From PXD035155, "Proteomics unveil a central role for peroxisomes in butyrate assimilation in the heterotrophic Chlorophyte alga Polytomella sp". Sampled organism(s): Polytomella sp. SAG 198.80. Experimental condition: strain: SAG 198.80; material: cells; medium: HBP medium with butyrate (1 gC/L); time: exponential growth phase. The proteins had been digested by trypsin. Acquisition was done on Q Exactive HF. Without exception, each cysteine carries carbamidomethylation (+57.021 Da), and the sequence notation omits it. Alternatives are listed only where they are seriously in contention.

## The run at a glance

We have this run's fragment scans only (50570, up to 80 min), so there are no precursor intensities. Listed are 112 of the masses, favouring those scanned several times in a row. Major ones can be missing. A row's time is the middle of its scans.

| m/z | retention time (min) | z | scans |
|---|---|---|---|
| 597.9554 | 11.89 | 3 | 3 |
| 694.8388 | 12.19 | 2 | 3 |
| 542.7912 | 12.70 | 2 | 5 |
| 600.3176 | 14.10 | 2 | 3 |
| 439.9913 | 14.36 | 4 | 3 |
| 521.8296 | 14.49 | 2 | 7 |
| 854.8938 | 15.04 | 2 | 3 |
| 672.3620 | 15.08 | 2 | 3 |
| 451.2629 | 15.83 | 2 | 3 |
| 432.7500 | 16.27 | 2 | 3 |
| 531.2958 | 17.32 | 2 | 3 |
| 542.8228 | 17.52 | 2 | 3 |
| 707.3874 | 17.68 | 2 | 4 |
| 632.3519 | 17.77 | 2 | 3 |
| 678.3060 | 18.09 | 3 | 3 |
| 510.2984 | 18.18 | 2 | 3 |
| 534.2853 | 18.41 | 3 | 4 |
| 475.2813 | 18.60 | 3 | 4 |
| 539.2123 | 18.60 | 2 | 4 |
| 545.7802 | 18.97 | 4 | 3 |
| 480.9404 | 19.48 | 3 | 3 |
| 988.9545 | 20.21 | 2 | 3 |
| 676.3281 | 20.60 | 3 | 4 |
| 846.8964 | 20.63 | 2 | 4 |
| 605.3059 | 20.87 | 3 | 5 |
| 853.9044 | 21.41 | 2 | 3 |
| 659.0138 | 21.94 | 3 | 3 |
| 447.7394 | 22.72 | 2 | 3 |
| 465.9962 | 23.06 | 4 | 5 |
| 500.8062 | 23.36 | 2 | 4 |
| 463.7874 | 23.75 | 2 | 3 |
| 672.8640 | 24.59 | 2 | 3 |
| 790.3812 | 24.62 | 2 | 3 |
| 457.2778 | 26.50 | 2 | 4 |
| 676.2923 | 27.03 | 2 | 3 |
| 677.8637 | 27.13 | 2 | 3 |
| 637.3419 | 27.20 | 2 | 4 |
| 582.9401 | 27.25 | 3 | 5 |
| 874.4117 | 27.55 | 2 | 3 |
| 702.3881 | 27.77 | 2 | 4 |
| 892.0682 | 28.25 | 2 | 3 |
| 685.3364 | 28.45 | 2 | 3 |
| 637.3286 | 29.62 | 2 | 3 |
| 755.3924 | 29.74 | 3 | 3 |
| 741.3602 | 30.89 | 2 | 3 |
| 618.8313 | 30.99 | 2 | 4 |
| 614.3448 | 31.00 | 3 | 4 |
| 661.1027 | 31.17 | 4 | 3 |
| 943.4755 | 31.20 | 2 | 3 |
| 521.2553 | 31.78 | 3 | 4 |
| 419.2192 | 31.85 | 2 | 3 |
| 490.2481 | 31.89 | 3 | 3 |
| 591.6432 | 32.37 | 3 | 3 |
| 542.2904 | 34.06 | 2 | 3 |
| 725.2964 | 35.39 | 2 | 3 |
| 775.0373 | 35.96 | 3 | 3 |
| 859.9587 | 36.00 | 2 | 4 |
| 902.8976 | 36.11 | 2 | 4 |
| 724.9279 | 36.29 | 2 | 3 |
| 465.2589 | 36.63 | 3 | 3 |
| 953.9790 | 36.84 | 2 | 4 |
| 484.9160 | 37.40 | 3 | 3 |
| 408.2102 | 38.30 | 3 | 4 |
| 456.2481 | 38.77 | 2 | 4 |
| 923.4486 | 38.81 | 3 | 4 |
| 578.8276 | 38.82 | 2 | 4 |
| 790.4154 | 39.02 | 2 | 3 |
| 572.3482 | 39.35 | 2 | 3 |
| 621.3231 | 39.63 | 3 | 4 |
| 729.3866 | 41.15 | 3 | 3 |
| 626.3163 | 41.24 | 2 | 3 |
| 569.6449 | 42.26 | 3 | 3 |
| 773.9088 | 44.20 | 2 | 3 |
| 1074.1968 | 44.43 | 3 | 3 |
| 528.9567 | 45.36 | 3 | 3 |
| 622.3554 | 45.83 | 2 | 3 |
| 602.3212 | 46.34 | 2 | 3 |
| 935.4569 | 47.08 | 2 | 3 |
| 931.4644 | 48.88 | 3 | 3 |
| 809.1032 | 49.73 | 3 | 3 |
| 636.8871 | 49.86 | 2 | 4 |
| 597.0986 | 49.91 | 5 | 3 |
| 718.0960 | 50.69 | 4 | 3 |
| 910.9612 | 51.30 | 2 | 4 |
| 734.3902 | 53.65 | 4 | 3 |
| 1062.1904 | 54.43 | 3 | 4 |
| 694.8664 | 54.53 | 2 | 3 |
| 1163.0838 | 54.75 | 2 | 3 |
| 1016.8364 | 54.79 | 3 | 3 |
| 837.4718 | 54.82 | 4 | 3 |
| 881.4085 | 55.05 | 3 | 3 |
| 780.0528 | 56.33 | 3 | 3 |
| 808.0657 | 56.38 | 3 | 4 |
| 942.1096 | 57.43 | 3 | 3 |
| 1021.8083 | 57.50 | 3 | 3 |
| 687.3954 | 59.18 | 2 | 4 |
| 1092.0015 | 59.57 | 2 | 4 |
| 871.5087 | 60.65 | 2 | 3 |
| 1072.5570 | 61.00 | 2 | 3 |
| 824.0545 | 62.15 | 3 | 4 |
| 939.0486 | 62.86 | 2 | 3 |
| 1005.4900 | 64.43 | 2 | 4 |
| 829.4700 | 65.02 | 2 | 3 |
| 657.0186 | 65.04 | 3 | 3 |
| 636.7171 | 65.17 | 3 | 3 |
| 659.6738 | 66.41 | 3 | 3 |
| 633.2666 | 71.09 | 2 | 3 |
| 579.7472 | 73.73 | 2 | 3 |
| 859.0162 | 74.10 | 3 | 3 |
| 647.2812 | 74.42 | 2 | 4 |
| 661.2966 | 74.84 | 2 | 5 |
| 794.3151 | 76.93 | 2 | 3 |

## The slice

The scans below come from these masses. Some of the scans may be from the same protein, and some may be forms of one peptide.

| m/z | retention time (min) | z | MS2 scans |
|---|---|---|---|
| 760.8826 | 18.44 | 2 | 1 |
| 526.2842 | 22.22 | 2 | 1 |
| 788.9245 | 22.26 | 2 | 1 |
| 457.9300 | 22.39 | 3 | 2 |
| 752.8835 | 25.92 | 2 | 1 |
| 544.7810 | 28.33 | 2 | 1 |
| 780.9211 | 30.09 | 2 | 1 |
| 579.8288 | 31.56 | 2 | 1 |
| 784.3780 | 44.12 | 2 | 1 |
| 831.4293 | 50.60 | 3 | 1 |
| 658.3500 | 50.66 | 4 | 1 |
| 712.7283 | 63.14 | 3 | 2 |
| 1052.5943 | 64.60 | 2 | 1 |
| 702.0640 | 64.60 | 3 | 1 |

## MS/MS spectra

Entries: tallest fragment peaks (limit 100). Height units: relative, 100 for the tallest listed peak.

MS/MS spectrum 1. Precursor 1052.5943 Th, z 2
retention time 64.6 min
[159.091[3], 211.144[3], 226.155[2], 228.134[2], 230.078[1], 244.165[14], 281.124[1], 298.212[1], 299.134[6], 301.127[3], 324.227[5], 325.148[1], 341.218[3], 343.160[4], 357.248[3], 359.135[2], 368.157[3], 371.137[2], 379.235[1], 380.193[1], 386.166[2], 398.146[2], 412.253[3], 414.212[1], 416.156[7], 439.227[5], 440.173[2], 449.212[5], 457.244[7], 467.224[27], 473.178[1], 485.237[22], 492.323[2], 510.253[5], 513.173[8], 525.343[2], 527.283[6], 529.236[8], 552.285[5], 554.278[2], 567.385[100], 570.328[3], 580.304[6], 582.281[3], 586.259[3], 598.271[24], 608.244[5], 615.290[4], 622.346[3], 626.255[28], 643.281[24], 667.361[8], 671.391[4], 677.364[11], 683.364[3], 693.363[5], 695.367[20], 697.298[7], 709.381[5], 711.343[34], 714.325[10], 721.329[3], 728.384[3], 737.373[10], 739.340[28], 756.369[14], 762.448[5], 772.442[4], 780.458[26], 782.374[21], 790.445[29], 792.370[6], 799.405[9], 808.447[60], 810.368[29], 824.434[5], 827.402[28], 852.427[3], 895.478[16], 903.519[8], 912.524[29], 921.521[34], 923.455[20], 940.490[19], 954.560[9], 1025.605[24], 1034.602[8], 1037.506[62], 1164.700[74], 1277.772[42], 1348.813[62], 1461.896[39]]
Suggested sequence: GGWDNLLAIIPGGSSVPLLPK
Match confidence: very strong, 99%
From: NADH dehydrogenase [ubiquinone] flavoprotein 1, mitochondrial (PPAR00522_LOCUS14001, A0A7S0V3A3, Polytomella parva)
Peak identities: 159.09 (imm. W), 211.14 (internal IP), 226.16 (y2-H2O+), 228.13 (internal NL), 230.08 (internal DN), 244.17 (y2+), 298.21 (internal LLA), 299.13 (internal PGGS), 301.13 (b3+), 324.23 (internal IIP), 341.22 (internal NLL), 343.16 (internal DNL), 357.25 (y3+), 359.14 (internal GWD), 386.17 (internal PGGSS), 398.15 (b4-H2O+), 412.25 (internal NLLA), 416.16 (b4+), 473.18 (internal GWDN), 485.24 (internal PGGSSV), 513.17 (b5-NH3+), 529.24 (internal WDNL), 567.39 (y5+), 615.29 (a6+), 626.26 (b6-NH3+), 643.28 (b6+), 739.34 (b7-NH3+), 756.37 (b7+), 799.41 (a8+), 810.37 (b8-NH3+), 827.40 (b8+), 923.46 (b9-NH3+), 940.49 (b9+), 954.56 (y10+), 1164.70 (y12+), 1277.77 (y13+), 1348.81 (y14+), 1461.90 (y15+)

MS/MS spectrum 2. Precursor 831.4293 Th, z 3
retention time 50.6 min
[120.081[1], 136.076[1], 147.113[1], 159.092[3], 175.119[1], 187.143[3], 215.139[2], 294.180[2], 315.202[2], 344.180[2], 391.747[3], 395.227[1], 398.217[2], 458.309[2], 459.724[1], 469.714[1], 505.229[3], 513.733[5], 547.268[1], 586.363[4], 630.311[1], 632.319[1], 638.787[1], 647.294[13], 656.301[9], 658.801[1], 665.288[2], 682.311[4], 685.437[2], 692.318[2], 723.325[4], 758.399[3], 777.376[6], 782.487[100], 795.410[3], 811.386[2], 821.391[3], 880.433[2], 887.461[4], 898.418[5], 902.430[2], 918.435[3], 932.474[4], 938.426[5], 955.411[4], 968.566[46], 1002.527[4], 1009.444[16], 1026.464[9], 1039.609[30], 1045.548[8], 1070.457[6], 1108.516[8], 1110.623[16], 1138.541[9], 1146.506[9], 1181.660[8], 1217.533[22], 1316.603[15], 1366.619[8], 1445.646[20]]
Suggested sequence: QIEGH[Oxidation]TICALGDAAAWPVQGLIR
Match confidence: moderate, 65%
From: NADH dehydrogenase [ubiquinone] flavoprotein 1, mitochondrial (PPAR00522_LOCUS14001, A0A7S0V3A3, Polytomella parva), if the peptide is right
Peak identities: 159.09 (imm. W), 175.12 (y1+), 187.14 (internal TI-CO), 215.14 (internal TI), 391.75 (y7++), 458.31 (y4+), 469.71 (b8-NH3++), 505.23 (b9-NH3++), 513.73 (b9++), 586.36 (y5+), 647.29 (b12-H2O++), 656.30 (b12++), 665.29 (b6-NH3+), 682.31 (b6+), 685.44 (y6+), 777.38 (b7-H2O+), 782.49 (y7+), 795.41 (b7+), 955.41 (b8+), 968.57 (y8+), 1009.44 (b9-NH3+), 1026.46 (b9+), 1039.61 (y9+), 1110.62 (y10+), 1181.66 (y11+)

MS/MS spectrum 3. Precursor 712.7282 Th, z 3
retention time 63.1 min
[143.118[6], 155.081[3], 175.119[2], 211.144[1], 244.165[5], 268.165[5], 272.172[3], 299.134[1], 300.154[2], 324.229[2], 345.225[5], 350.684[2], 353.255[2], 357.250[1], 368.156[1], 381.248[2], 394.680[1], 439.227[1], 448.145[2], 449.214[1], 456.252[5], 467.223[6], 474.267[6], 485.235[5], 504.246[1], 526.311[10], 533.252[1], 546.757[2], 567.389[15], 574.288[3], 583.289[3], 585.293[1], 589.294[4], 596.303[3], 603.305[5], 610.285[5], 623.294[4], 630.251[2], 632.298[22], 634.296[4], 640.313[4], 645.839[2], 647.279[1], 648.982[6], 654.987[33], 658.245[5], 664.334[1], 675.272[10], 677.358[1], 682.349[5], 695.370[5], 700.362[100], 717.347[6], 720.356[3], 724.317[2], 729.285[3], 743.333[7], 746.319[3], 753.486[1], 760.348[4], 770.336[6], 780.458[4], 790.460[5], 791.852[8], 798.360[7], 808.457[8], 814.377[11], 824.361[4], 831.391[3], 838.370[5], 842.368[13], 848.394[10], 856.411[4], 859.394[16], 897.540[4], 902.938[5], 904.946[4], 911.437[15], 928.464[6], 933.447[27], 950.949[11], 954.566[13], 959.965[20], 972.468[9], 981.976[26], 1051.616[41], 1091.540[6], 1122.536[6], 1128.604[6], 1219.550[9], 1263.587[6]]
Compared with scan 1, the neutral mass is about 31.99 Da heavier. Recurring here: that scan's y2+, y3+, y5+ and y10+. Shifted by that mass: scan 1's b4+ to 448.15, b6+ to 675.27, b8+ to 859.39.
Suggested sequence: GGW[Dioxidation]DNLLAIIPGGSSVPLLPK
Match confidence: strong, 85%
From: NADH dehydrogenase [ubiquinone] flavoprotein 1, mitochondrial (PPAR00522_LOCUS14001, A0A7S0V3A3, Polytomella parva)
Peak identities: 244.17 (y2+), 268.17 (internal IPG), 299.13 (internal PGGS), 324.23 (internal IIP), 357.25 (y3+), 381.25 (internal IIPG), 448.15 (b4+), 485.24 (internal PGGSSV), 526.31 (y11++), 567.39 (y5+), 647.28 (a6+), 658.25 (b6-NH3+), 675.27 (b6+), 753.49 (y7+), 842.37 (b8-NH3+), 859.39 (b8+), 897.54 (y9+), 954.57 (y10+), 1051.62 (y11+)

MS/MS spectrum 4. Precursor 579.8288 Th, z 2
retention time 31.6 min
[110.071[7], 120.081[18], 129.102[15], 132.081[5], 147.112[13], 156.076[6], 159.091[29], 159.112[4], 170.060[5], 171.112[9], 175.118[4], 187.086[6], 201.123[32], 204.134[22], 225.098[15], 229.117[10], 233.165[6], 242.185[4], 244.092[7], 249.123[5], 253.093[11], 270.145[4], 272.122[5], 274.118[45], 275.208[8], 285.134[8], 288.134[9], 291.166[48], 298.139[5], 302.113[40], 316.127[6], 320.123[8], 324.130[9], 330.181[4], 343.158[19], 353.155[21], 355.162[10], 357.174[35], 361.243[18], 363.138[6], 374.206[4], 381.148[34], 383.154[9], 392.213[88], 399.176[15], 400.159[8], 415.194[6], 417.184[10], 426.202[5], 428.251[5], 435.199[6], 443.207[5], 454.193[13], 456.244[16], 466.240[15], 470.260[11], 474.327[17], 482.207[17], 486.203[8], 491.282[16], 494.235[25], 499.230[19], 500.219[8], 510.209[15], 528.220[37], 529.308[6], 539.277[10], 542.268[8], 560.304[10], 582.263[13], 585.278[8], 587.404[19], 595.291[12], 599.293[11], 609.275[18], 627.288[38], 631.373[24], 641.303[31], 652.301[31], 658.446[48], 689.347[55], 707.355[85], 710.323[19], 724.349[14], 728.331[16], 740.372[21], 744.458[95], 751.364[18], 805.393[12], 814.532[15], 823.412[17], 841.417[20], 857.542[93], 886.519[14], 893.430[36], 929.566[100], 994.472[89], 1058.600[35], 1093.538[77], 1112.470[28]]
Suggested sequence: DWIIDQIKK
Match confidence: moderate, 65%
From: NADH dehydrogenase [ubiquinone] flavoprotein 1, mitochondrial (PPAR00522_LOCUS14001, A0A7S0V3A3, Polytomella parva), if the peptide is right
Peak identities: 129.10 (y1-H2O+), 147.11 (y1+), 159.09 (imm. W), 274.12 (a2+), 275.21 (y2+), 302.11 (b2+), 415.19 (b3+), 631.37 (y5+), 744.46 (y6+), 857.54 (y7+)

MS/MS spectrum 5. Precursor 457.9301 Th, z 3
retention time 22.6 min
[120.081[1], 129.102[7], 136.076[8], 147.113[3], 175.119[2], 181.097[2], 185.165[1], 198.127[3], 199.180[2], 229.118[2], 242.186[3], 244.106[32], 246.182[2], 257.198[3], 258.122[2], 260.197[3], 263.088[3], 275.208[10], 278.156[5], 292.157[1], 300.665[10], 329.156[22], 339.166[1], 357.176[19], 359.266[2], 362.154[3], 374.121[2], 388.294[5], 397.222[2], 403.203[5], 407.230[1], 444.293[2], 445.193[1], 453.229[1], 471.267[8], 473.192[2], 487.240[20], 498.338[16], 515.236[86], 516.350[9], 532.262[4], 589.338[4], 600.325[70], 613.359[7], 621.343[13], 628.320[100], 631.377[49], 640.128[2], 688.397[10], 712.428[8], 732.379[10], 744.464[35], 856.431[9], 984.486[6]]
Suggested sequence: GRDWIIDQIKK
Match confidence: very strong, 99%
From: NADH dehydrogenase [ubiquinone] flavoprotein 1, mitochondrial (PPAR00522_LOCUS14001, A0A7S0V3A3, Polytomella parva)
Peak identities: 129.10 (y1-H2O+), 147.11 (y1+), 229.12 (internal ID), 242.19 (internal IK), 257.20 (y2-H2O+), 258.12 (b4++), 275.21 (y2+), 329.16 (b3+), 357.18 (internal IDQ), 388.29 (y3+), 487.24 (a4+), 498.34 (y4-H2O+), 515.24 (b4+), 516.35 (y4+), 600.33 (a5+), 628.32 (b5+), 631.38 (y5+), 744.46 (y6+), 856.43 (b7+), 984.49 (b8+)

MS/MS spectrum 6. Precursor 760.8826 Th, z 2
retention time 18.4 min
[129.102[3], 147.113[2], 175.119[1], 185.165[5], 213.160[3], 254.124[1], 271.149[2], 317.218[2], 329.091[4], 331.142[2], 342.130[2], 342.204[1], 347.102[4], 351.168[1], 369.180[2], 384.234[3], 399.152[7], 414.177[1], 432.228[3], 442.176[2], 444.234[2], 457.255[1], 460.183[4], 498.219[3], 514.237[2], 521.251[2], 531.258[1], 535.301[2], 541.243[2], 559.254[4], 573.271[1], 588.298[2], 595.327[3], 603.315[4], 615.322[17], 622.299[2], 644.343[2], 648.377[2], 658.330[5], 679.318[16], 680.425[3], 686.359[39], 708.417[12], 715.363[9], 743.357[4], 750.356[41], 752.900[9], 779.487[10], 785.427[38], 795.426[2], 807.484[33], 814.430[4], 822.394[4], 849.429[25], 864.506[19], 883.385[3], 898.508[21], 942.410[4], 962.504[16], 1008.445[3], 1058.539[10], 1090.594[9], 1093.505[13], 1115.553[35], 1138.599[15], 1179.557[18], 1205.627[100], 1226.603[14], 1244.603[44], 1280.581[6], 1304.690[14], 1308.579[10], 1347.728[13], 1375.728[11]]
Suggested sequence: LVEGCLVAGTAM[Oxidation]GAR
Match confidence: very strong, 99%
From: NADH dehydrogenase [ubiquinone] flavoprotein 1, mitochondrial (PPAR00522_LOCUS14001, A0A7S0V3A3, Polytomella parva)
Peak identities: 175.12 (y1+), 185.17 (a2+), 213.16 (b2+), 342.20 (b3+), 457.26 (y5-CH4SO+), 521.25 (y5+), 531.26 (a5+), 541.24 (b5-H2O+), 559.25 (b5+), 615.32 (y7-CH4SO+), 622.30 (y6+), 679.32 (y7+), 686.36 (y8-CH4SO+), 750.36 (y8+), 785.43 (y9-CH4SO+), 849.43 (y9+), 898.51 (y10-CH4SO+), 962.50 (y10+), 1058.54 (y11-CH4SO+), 1179.56 (y12+), 1244.60 (y13-CH4SO+)
Probable second peptide in the scan: NRIPGGIVGPEDVAK (2+, m/z 761.42): 147.11 (y1+), 271.15 (b2+), 317.22 (y3+), 384.23 (b3+), 595.33 (b6+), 708.42 (b7+), 715.36 (y7+), 807.48 (b8+), 814.43 (y8+), 864.51 (b9+), 1090.59 (b11+), 1205.63 (b12+), 1304.69 (b13+), 1375.73 (b14+)

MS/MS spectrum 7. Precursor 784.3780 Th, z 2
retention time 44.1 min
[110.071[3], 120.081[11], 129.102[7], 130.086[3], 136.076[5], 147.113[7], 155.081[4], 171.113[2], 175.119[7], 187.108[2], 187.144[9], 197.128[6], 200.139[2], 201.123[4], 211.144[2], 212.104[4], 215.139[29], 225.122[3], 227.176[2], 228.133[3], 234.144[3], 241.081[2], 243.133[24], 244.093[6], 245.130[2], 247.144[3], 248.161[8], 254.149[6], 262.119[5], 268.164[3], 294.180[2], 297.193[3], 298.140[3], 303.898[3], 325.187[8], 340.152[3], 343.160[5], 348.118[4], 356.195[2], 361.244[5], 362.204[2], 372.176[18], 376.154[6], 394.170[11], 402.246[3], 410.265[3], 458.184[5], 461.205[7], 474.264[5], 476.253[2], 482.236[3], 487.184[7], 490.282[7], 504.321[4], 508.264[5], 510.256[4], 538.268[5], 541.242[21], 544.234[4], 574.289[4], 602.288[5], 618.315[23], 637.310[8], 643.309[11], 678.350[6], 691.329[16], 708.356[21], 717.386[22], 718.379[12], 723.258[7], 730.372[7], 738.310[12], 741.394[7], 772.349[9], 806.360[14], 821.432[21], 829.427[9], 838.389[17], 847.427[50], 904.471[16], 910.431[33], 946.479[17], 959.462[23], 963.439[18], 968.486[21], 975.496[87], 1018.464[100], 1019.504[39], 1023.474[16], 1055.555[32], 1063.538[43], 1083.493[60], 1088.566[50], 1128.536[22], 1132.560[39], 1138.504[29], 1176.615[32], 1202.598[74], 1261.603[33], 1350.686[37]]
Suggested sequence: LEEIDM[Oxidation]LW[Dioxidation]EITK
Match confidence: strong, 90%
From: NADH dehydrogenase [ubiquinone] flavoprotein 1, mitochondrial (PPAR00522_LOCUS14001, A0A7S0V3A3, Polytomella parva)
Peak identities: 129.10 (y1-H2O+), 130.09 (y1-NH3+), 147.11 (y1+), 215.14 (a2+), 225.12 (b2-H2O+), 243.13 (b2+), 248.16 (y2+), 361.24 (y3+), 372.18 (b3+), 490.28 (y4+), 691.33 (y5-NH3+), 708.36 (y5+), 821.43 (y6+), 904.47 (y7-CH4SO+), 968.49 (y7+), 1019.50 (y8-CH4SO+), 1083.49 (y8+)

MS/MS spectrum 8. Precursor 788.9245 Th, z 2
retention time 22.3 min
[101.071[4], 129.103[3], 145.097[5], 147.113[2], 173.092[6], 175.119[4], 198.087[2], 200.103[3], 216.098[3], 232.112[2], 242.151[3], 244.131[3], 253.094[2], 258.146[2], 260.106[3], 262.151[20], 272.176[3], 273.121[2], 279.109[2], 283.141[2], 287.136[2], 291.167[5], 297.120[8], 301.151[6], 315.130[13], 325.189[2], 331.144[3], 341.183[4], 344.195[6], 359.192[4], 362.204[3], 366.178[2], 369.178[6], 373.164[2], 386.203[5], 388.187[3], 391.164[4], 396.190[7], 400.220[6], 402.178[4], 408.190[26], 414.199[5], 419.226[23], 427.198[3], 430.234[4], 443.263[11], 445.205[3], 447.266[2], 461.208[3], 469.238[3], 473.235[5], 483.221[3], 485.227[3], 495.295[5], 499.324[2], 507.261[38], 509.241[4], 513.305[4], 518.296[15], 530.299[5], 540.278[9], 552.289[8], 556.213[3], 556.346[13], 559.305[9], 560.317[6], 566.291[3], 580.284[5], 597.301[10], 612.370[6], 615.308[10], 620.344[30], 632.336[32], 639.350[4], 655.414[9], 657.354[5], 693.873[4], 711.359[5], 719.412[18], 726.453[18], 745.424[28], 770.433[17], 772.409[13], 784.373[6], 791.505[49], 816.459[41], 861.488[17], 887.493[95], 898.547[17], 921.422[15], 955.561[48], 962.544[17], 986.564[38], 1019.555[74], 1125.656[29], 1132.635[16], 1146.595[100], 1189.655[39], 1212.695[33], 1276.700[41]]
Suggested sequence: TAQSGLGTAAVIVM[Oxidation]NK
Match confidence: very strong, 99%
From: NADH dehydrogenase [ubiquinone] flavoprotein 1, mitochondrial (PPAR00522_LOCUS14001, A0A7S0V3A3, Polytomella parva)
Peak identities: 101.07 (imm. Q), 129.10 (y1-H2O+), 145.10 (a2+), 147.11 (y1+), 173.09 (b2+), 242.15 (internal AAV), 244.13 (y2-NH3+), 258.15 (internal SGL), 273.12 (internal QSG), 283.14 (b3-H2O+), 287.14 (internal AQS), 301.15 (b3+), 344.20 (y3-CH4SO+), 386.20 (internal QSGL), 388.19 (b4+), 391.16 (y3-NH3+), 408.19 (y3+), 427.20 (b5-H2O+), 443.26 (y4-CH4SO+), 445.21 (b5+), 507.26 (y4+), 540.28 (b6-H2O+), 556.35 (y5-CH4SO+), 597.30 (b7-H2O+), 615.31 (b7+), 620.34 (y5+), 655.41 (y6-CH4SO+), 693.87 (y14-H2O++), 719.41 (y6+), 726.45 (y7-CH4SO+), 861.49 (y8+), 955.56 (y10-CH4SO+), 962.54 (y9+), 1019.56 (y10+), 1125.66 (y12-CH4SO+), 1132.64 (y11+), 1189.66 (y12+), 1212.70 (y13-CH4SO+), 1276.70 (y13+)

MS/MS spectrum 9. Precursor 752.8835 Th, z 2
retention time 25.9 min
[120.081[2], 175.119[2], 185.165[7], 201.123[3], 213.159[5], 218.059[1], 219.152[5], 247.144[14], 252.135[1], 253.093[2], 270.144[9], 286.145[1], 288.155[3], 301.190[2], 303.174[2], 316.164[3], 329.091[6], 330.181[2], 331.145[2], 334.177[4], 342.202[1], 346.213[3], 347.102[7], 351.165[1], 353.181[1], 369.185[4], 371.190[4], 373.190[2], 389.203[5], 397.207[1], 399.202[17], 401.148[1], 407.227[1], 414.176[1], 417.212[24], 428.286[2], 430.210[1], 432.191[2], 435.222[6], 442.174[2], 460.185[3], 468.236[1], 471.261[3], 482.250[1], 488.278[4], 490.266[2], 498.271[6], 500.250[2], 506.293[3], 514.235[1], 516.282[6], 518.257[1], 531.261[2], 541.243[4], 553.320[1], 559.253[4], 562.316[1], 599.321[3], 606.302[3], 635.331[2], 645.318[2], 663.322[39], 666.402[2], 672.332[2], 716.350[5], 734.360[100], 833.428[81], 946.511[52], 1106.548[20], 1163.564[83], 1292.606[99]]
Against scan 6, the neutral mass is about 16.00 Da lighter. The peaks in common include that scan's b2+, b3+, b5+ and y1+. Moved by the same mass: that scan's y6+ to 606.30, y7+ to 663.32, y8+ to 734.36, y9+ to 833.43, y10+ to 946.51.
Suggested sequence: LVEGCLVAGTAMGAR
Match confidence: very strong, 99%
From: NADH dehydrogenase [ubiquinone] flavoprotein 1, mitochondrial (PPAR00522_LOCUS14001, A0A7S0V3A3, Polytomella parva)
Peak identities: 175.12 (y1+), 185.17 (a2+), 213.16 (b2+), 218.06 (internal GC), 303.17 (y3+), 329.09 (internal EGC-H2O), 331.15 (internal GCL), 342.20 (b3+), 347.10 (internal EGC), 373.19 (internal CLV), 430.21 (internal GCLV), 460.19 (internal EGCL), 531.26 (a5+), 541.24 (b5-H2O+), 559.25 (b5+), 606.30 (y6+), 645.32 (y7-H2O+), 663.32 (y7+), 672.33 (b6+), 716.35 (y8-H2O+), 734.36 (y8+), 833.43 (y9+), 946.51 (y10+), 1106.55 (y11+), 1163.56 (y12+), 1292.61 (y13+)

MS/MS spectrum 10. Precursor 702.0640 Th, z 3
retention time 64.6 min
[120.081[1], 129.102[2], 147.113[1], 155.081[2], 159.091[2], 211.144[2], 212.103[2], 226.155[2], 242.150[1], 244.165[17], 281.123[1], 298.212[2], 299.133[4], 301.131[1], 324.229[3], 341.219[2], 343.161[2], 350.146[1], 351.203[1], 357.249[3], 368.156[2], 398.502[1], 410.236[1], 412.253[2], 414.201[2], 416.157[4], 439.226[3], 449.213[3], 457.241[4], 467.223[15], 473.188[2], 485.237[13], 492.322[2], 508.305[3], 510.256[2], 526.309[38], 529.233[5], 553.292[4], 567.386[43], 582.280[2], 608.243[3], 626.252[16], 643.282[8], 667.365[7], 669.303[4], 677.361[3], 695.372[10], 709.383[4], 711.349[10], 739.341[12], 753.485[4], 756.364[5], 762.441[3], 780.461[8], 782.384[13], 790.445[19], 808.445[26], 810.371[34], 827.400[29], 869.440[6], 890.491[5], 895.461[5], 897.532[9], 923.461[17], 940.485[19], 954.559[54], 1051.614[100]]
Same neutral mass as scan 1, at another charge and at about the same time. Recurring here: scan 1's b6+, b7+, b8+, b9+, y2+, y3+, y5+ and y10+.
Suggested sequence: GGWDNLLAIIPGGSSVPLLPK
Match confidence: very strong, 98%
From: NADH dehydrogenase [ubiquinone] flavoprotein 1, mitochondrial (PPAR00522_LOCUS14001, A0A7S0V3A3, Polytomella parva)
Peak identities: 129.10 (y1-H2O+), 147.11 (y1+), 155.08 (internal PG), 159.09 (imm. W), 211.14 (internal IP), 212.10 (internal PGG), 226.16 (y2-H2O+), 244.17 (y2+), 298.21 (internal LLA), 299.13 (internal PGGS), 301.13 (b3+), 324.23 (internal IIP), 341.22 (internal NLL), 343.16 (internal DNL), 357.25 (y3+), 412.25 (y8-NH3++), 416.16 (b4+), 485.24 (internal PGGSSV), 526.31 (y11++), 567.39 (y5+), 626.25 (b6-NH3+), 643.28 (b6+), 739.34 (b7-NH3+), 753.49 (y7+), 756.36 (b7+), 810.37 (b8-NH3+), 827.40 (b8+), 897.53 (y9+), 923.46 (b9-NH3+), 940.49 (b9+), 954.56 (y10+), 1051.61 (y11+)

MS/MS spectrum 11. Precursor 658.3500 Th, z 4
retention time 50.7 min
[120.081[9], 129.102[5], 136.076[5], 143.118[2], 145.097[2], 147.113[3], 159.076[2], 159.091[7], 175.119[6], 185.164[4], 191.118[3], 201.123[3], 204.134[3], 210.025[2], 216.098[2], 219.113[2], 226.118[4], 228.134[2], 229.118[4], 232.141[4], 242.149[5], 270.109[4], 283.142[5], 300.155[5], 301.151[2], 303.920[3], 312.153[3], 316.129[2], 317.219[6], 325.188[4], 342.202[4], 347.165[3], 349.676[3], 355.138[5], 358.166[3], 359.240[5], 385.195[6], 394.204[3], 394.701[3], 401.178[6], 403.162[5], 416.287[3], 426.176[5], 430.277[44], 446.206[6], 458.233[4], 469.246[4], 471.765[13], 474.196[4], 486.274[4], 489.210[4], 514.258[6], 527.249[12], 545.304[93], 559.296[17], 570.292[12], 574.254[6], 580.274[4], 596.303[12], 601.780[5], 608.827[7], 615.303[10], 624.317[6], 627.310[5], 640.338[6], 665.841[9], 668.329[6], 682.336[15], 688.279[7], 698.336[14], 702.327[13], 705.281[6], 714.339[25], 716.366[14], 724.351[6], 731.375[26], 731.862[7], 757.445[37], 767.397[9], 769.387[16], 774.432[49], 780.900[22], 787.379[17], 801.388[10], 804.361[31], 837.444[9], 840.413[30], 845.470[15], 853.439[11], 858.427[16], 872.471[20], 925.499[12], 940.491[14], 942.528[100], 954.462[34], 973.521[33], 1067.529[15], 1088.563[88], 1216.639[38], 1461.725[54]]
Compared with scan 8, the neutral mass is about 1053.54 Da heavier. Recurring here: scan 8's b3+ and b7+. Moved by the same mass: that scan's y3+ to 1461.73 (y13+ here).
Suggested sequence: TAQSGLGTAAVIVMNKDTDVIDAIAR
Match confidence: very strong, 99%
From: NADH dehydrogenase [ubiquinone] flavoprotein 1, mitochondrial (PPAR00522_LOCUS14001, A0A7S0V3A3, Polytomella parva)
Peak identities: 145.10 (a2+), 175.12 (y1+), 201.12 (internal ID-CO), 216.10 (internal QS), 228.13 (internal GLG), 229.12 (internal ID), 242.15 (internal AAV), 283.14 (b3-H2O+), 300.16 (internal IDA), 301.15 (b3+), 359.24 (y3+), 430.28 (y4+), 489.21 (internal MNKD), 545.30 (y5+), 608.83 (y11++), 615.30 (b7+), 665.84 (y12++), 698.34 (b8-H2O+), 716.37 (b8+), 731.38 (y13++), 757.45 (y7+), 769.39 (b9-H2O+), 780.90 (y14++), 787.38 (b9+), 837.44 (y15++), 840.41 (b10-H2O+), 858.43 (b10+), 872.47 (y8+), 940.49 (b11-NH3+), 973.52 (y9+), 1088.56 (y10+), 1216.64 (y11+), 1461.73 (y13+)
Probable second peptide in the scan: ASEWVDIINPATQEVLGK (3+, m/z 657.35): 147.11 (y1+), 159.08 (b2+), 204.13 (y2+), 317.22 (y3+), 416.29 (y4+), 474.20 (b4+), 774.43 (y7+), 845.47 (y8+)

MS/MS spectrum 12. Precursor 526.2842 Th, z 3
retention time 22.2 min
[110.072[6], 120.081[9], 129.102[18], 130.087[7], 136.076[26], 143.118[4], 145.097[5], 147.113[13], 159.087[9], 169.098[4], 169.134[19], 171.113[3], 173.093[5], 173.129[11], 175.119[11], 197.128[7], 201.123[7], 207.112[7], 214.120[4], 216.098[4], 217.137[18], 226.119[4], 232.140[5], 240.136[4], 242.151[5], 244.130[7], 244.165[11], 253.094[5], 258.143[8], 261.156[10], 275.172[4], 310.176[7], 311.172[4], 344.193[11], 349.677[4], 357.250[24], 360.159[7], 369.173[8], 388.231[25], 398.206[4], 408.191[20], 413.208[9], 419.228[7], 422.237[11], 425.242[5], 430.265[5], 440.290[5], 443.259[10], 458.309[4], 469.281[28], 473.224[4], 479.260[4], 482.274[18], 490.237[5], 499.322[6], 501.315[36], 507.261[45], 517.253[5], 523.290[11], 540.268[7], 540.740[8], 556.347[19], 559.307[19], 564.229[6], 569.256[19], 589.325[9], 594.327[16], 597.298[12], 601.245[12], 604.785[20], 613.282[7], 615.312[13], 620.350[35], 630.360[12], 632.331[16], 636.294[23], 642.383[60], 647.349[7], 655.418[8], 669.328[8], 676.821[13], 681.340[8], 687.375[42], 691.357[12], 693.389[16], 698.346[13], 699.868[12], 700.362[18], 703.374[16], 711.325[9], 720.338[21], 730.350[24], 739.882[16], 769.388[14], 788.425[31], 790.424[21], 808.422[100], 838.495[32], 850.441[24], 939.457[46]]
The same neutral mass as scan 8, at another charge and at about the same time. Recurring here: scan 8's b2+, b7+, y1+, y3+, y4+ and y5+.
Suggested sequence: TAQSGLGTAAVIVM[Oxidation]NK
Match confidence: strong, 90%
From: NADH dehydrogenase [ubiquinone] flavoprotein 1, mitochondrial (PPAR00522_LOCUS14001, A0A7S0V3A3, Polytomella parva)
Peak identities: 129.10 (y1-H2O+), 130.09 (y1-NH3+), 145.10 (a2+), 147.11 (y1+), 173.09 (b2+), 244.13 (y2-NH3+), 261.16 (y2+), 344.19 (y3-CH4SO+), 408.19 (y3+), 443.26 (y4-CH4SO+), 490.24 (y4-NH3+), 507.26 (y4+), 556.35 (y5-CH4SO+), 597.30 (b7-H2O+), 615.31 (b7+), 620.35 (y5+), 655.42 (y6-CH4SO+), 698.35 (b8-H2O+), 769.39 (b9-H2O+)

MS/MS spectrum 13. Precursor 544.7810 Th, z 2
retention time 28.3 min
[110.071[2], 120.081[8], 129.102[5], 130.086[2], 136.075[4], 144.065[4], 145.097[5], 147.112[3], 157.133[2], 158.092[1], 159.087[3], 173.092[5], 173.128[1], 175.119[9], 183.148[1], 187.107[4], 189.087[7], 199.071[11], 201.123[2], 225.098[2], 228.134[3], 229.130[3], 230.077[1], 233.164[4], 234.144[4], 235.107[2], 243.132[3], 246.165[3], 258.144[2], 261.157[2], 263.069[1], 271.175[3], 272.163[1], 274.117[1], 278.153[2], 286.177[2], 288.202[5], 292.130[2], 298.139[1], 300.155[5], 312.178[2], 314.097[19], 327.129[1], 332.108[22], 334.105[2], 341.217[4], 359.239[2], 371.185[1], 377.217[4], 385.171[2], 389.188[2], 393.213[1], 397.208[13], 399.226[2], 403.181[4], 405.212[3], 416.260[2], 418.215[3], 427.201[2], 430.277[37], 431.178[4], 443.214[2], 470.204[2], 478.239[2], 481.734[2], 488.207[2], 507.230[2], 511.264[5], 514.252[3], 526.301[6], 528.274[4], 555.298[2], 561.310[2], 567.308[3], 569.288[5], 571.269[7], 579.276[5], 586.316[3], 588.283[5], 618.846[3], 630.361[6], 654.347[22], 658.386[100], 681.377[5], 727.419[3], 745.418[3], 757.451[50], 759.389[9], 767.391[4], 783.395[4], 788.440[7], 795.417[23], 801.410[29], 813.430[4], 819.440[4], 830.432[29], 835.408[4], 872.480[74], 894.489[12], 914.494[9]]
Against scan 11, this peptide measures about 1541.82 Da lighter. Recurring here: scan 11's y1+, y3+, y4+, y7+ and y8+.
Suggested sequence: DTDVIDAIAR
Match confidence: very strong, 98%
From: NADH dehydrogenase [ubiquinone] flavoprotein 1, mitochondrial (PPAR00522_LOCUS14001, A0A7S0V3A3, Polytomella parva)
Peak identities: 158.09 (y1-NH3+), 175.12 (y1+), 189.09 (a2+), 199.07 (b2-H2O+), 229.13 (y2-NH3+), 300.16 (internal IDA), 314.10 (b3-H2O+), 332.11 (b3+), 359.24 (y3+), 399.23 (internal VIDA), 403.18 (a4+), 430.28 (y4+), 431.18 (b4+), 443.21 (internal DVID), 528.27 (y5-NH3+), 658.39 (y6+), 757.45 (y7+), 872.48 (y8+)

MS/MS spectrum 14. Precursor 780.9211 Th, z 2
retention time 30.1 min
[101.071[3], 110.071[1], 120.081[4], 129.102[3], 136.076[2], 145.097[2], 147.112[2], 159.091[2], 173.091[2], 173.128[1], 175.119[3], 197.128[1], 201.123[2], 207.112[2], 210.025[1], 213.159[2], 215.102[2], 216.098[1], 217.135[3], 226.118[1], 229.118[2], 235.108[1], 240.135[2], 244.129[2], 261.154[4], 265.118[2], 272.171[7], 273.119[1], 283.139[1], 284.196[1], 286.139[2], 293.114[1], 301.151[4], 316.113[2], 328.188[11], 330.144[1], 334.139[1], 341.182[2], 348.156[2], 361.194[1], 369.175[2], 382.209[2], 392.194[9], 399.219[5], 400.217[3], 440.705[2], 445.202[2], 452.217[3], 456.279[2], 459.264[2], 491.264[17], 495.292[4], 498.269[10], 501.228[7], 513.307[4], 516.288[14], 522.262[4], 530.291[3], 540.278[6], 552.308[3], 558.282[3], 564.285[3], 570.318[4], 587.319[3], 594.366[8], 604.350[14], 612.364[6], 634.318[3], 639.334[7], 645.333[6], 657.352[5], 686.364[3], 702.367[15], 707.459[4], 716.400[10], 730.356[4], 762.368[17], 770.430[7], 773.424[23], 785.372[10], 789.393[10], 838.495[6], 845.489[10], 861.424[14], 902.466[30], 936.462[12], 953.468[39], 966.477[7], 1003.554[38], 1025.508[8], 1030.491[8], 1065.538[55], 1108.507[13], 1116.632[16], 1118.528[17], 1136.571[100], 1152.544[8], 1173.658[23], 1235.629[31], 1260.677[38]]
Compared with scan 12, this peptide measures about 16.00 Da lighter. Recurring here: that scan's b2+, y1+ and y2+. Shifted by that mass: that scan's y3+ to 392.19, y4+ to 491.26, y5+ to 604.35.
Suggested sequence: TAQSGLGTAAVIVMNK
Match confidence: very strong, 99%
From: NADH dehydrogenase [ubiquinone] flavoprotein 1, mitochondrial (PPAR00522_LOCUS14001, A0A7S0V3A3, Polytomella parva)
Peak identities: 101.07 (imm. Q), 129.10 (y1-H2O+), 145.10 (a2+), 147.11 (y1+), 173.09 (b2+), 244.13 (y2-NH3+), 261.15 (y2+), 273.12 (internal QSG), 283.14 (b3-H2O+), 284.20 (internal AVI), 301.15 (b3+), 392.19 (y3+), 445.20 (b5+), 491.26 (y4+), 530.29 (a6+), 540.28 (b6-H2O+), 558.28 (b6+), 587.32 (y5-NH3+), 604.35 (y5+), 686.36 (y14-NH3++), 845.49 (y8+), 1003.55 (y10+), 1116.63 (y11+), 1173.66 (y12+), 1260.68 (y13+)
Probable second peptide in the scan: VDLVAYEKFPEPR (2+, m/z 781.92): 175.12 (y1+), 215.10 (b2+), 272.17 (y2+), 328.19 (b3+), 645.33 (y5+), 773.42 (y6+), 902.47 (y7+), 1065.54 (y8+), 1136.57 (y9+), 1235.63 (y10+)

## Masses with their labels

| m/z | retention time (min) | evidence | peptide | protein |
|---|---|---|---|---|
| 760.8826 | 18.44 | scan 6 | LVEGCLVAGTAM[Oxidation]GAR | NADH dehydrogenase [ubiquinone] flavoprotein 1, mitochondrial (A0A7S0V3A3) |
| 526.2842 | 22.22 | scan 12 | TAQSGLGTAAVIVM[Oxidation]NK | NADH dehydrogenase [ubiquinone] flavoprotein 1, mitochondrial (A0A7S0V3A3) |
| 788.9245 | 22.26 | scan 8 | TAQSGLGTAAVIVM[Oxidation]NK | NADH dehydrogenase [ubiquinone] flavoprotein 1, mitochondrial (A0A7S0V3A3) |
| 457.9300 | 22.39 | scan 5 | GRDWIIDQIKK | NADH dehydrogenase [ubiquinone] flavoprotein 1, mitochondrial (A0A7S0V3A3) |
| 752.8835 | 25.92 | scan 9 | LVEGCLVAGTAMGAR | NADH dehydrogenase [ubiquinone] flavoprotein 1, mitochondrial (A0A7S0V3A3) |
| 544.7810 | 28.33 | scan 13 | DTDVIDAIAR | NADH dehydrogenase [ubiquinone] flavoprotein 1, mitochondrial (A0A7S0V3A3) |
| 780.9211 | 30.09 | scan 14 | TAQSGLGTAAVIVMNK | NADH dehydrogenase [ubiquinone] flavoprotein 1, mitochondrial (A0A7S0V3A3) |
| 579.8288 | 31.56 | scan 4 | DWIIDQIKK (uncertain) | NADH dehydrogenase [ubiquinone] flavoprotein 1, mitochondrial (A0A7S0V3A3), if the peptide is right |
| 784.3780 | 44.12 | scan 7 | LEEIDM[Oxidation]LW[Dioxidation]EITK | NADH dehydrogenase [ubiquinone] flavoprotein 1, mitochondrial (A0A7S0V3A3) |
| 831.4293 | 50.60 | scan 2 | QIEGH[Oxidation]TICALGDAAAWPVQGLIR (uncertain) | NADH dehydrogenase [ubiquinone] flavoprotein 1, mitochondrial (A0A7S0V3A3), if the peptide is right |
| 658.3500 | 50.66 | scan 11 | TAQSGLGTAAVIVMNKDTDVIDAIAR | NADH dehydrogenase [ubiquinone] flavoprotein 1, mitochondrial (A0A7S0V3A3) |
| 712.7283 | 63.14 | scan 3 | GGW[Dioxidation]DNLLAIIPGGSSVPLLPK | NADH dehydrogenase [ubiquinone] flavoprotein 1, mitochondrial (A0A7S0V3A3) |
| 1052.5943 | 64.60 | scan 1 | GGWDNLLAIIPGGSSVPLLPK | NADH dehydrogenase [ubiquinone] flavoprotein 1, mitochondrial (A0A7S0V3A3) |
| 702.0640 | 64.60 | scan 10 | GGWDNLLAIIPGGSSVPLLPK | NADH dehydrogenase [ubiquinone] flavoprotein 1, mitochondrial (A0A7S0V3A3) |

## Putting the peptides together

- Scans 1, 3, 5, 6, 7, 8, 9, 10, 11, 12, 13 and 14: 7 peptides of NADH dehydrogenase [ubiquinone] flavoprotein 1, mitochondrial (PPAR00522_LOCUS14001, A0A7S0V3A3, Polytomella parva). These scans cover residues 77-87, 143-157, 314-334, 349-374 and 411-422 of its 466 residues. Scans 2 and 4 may belong here too.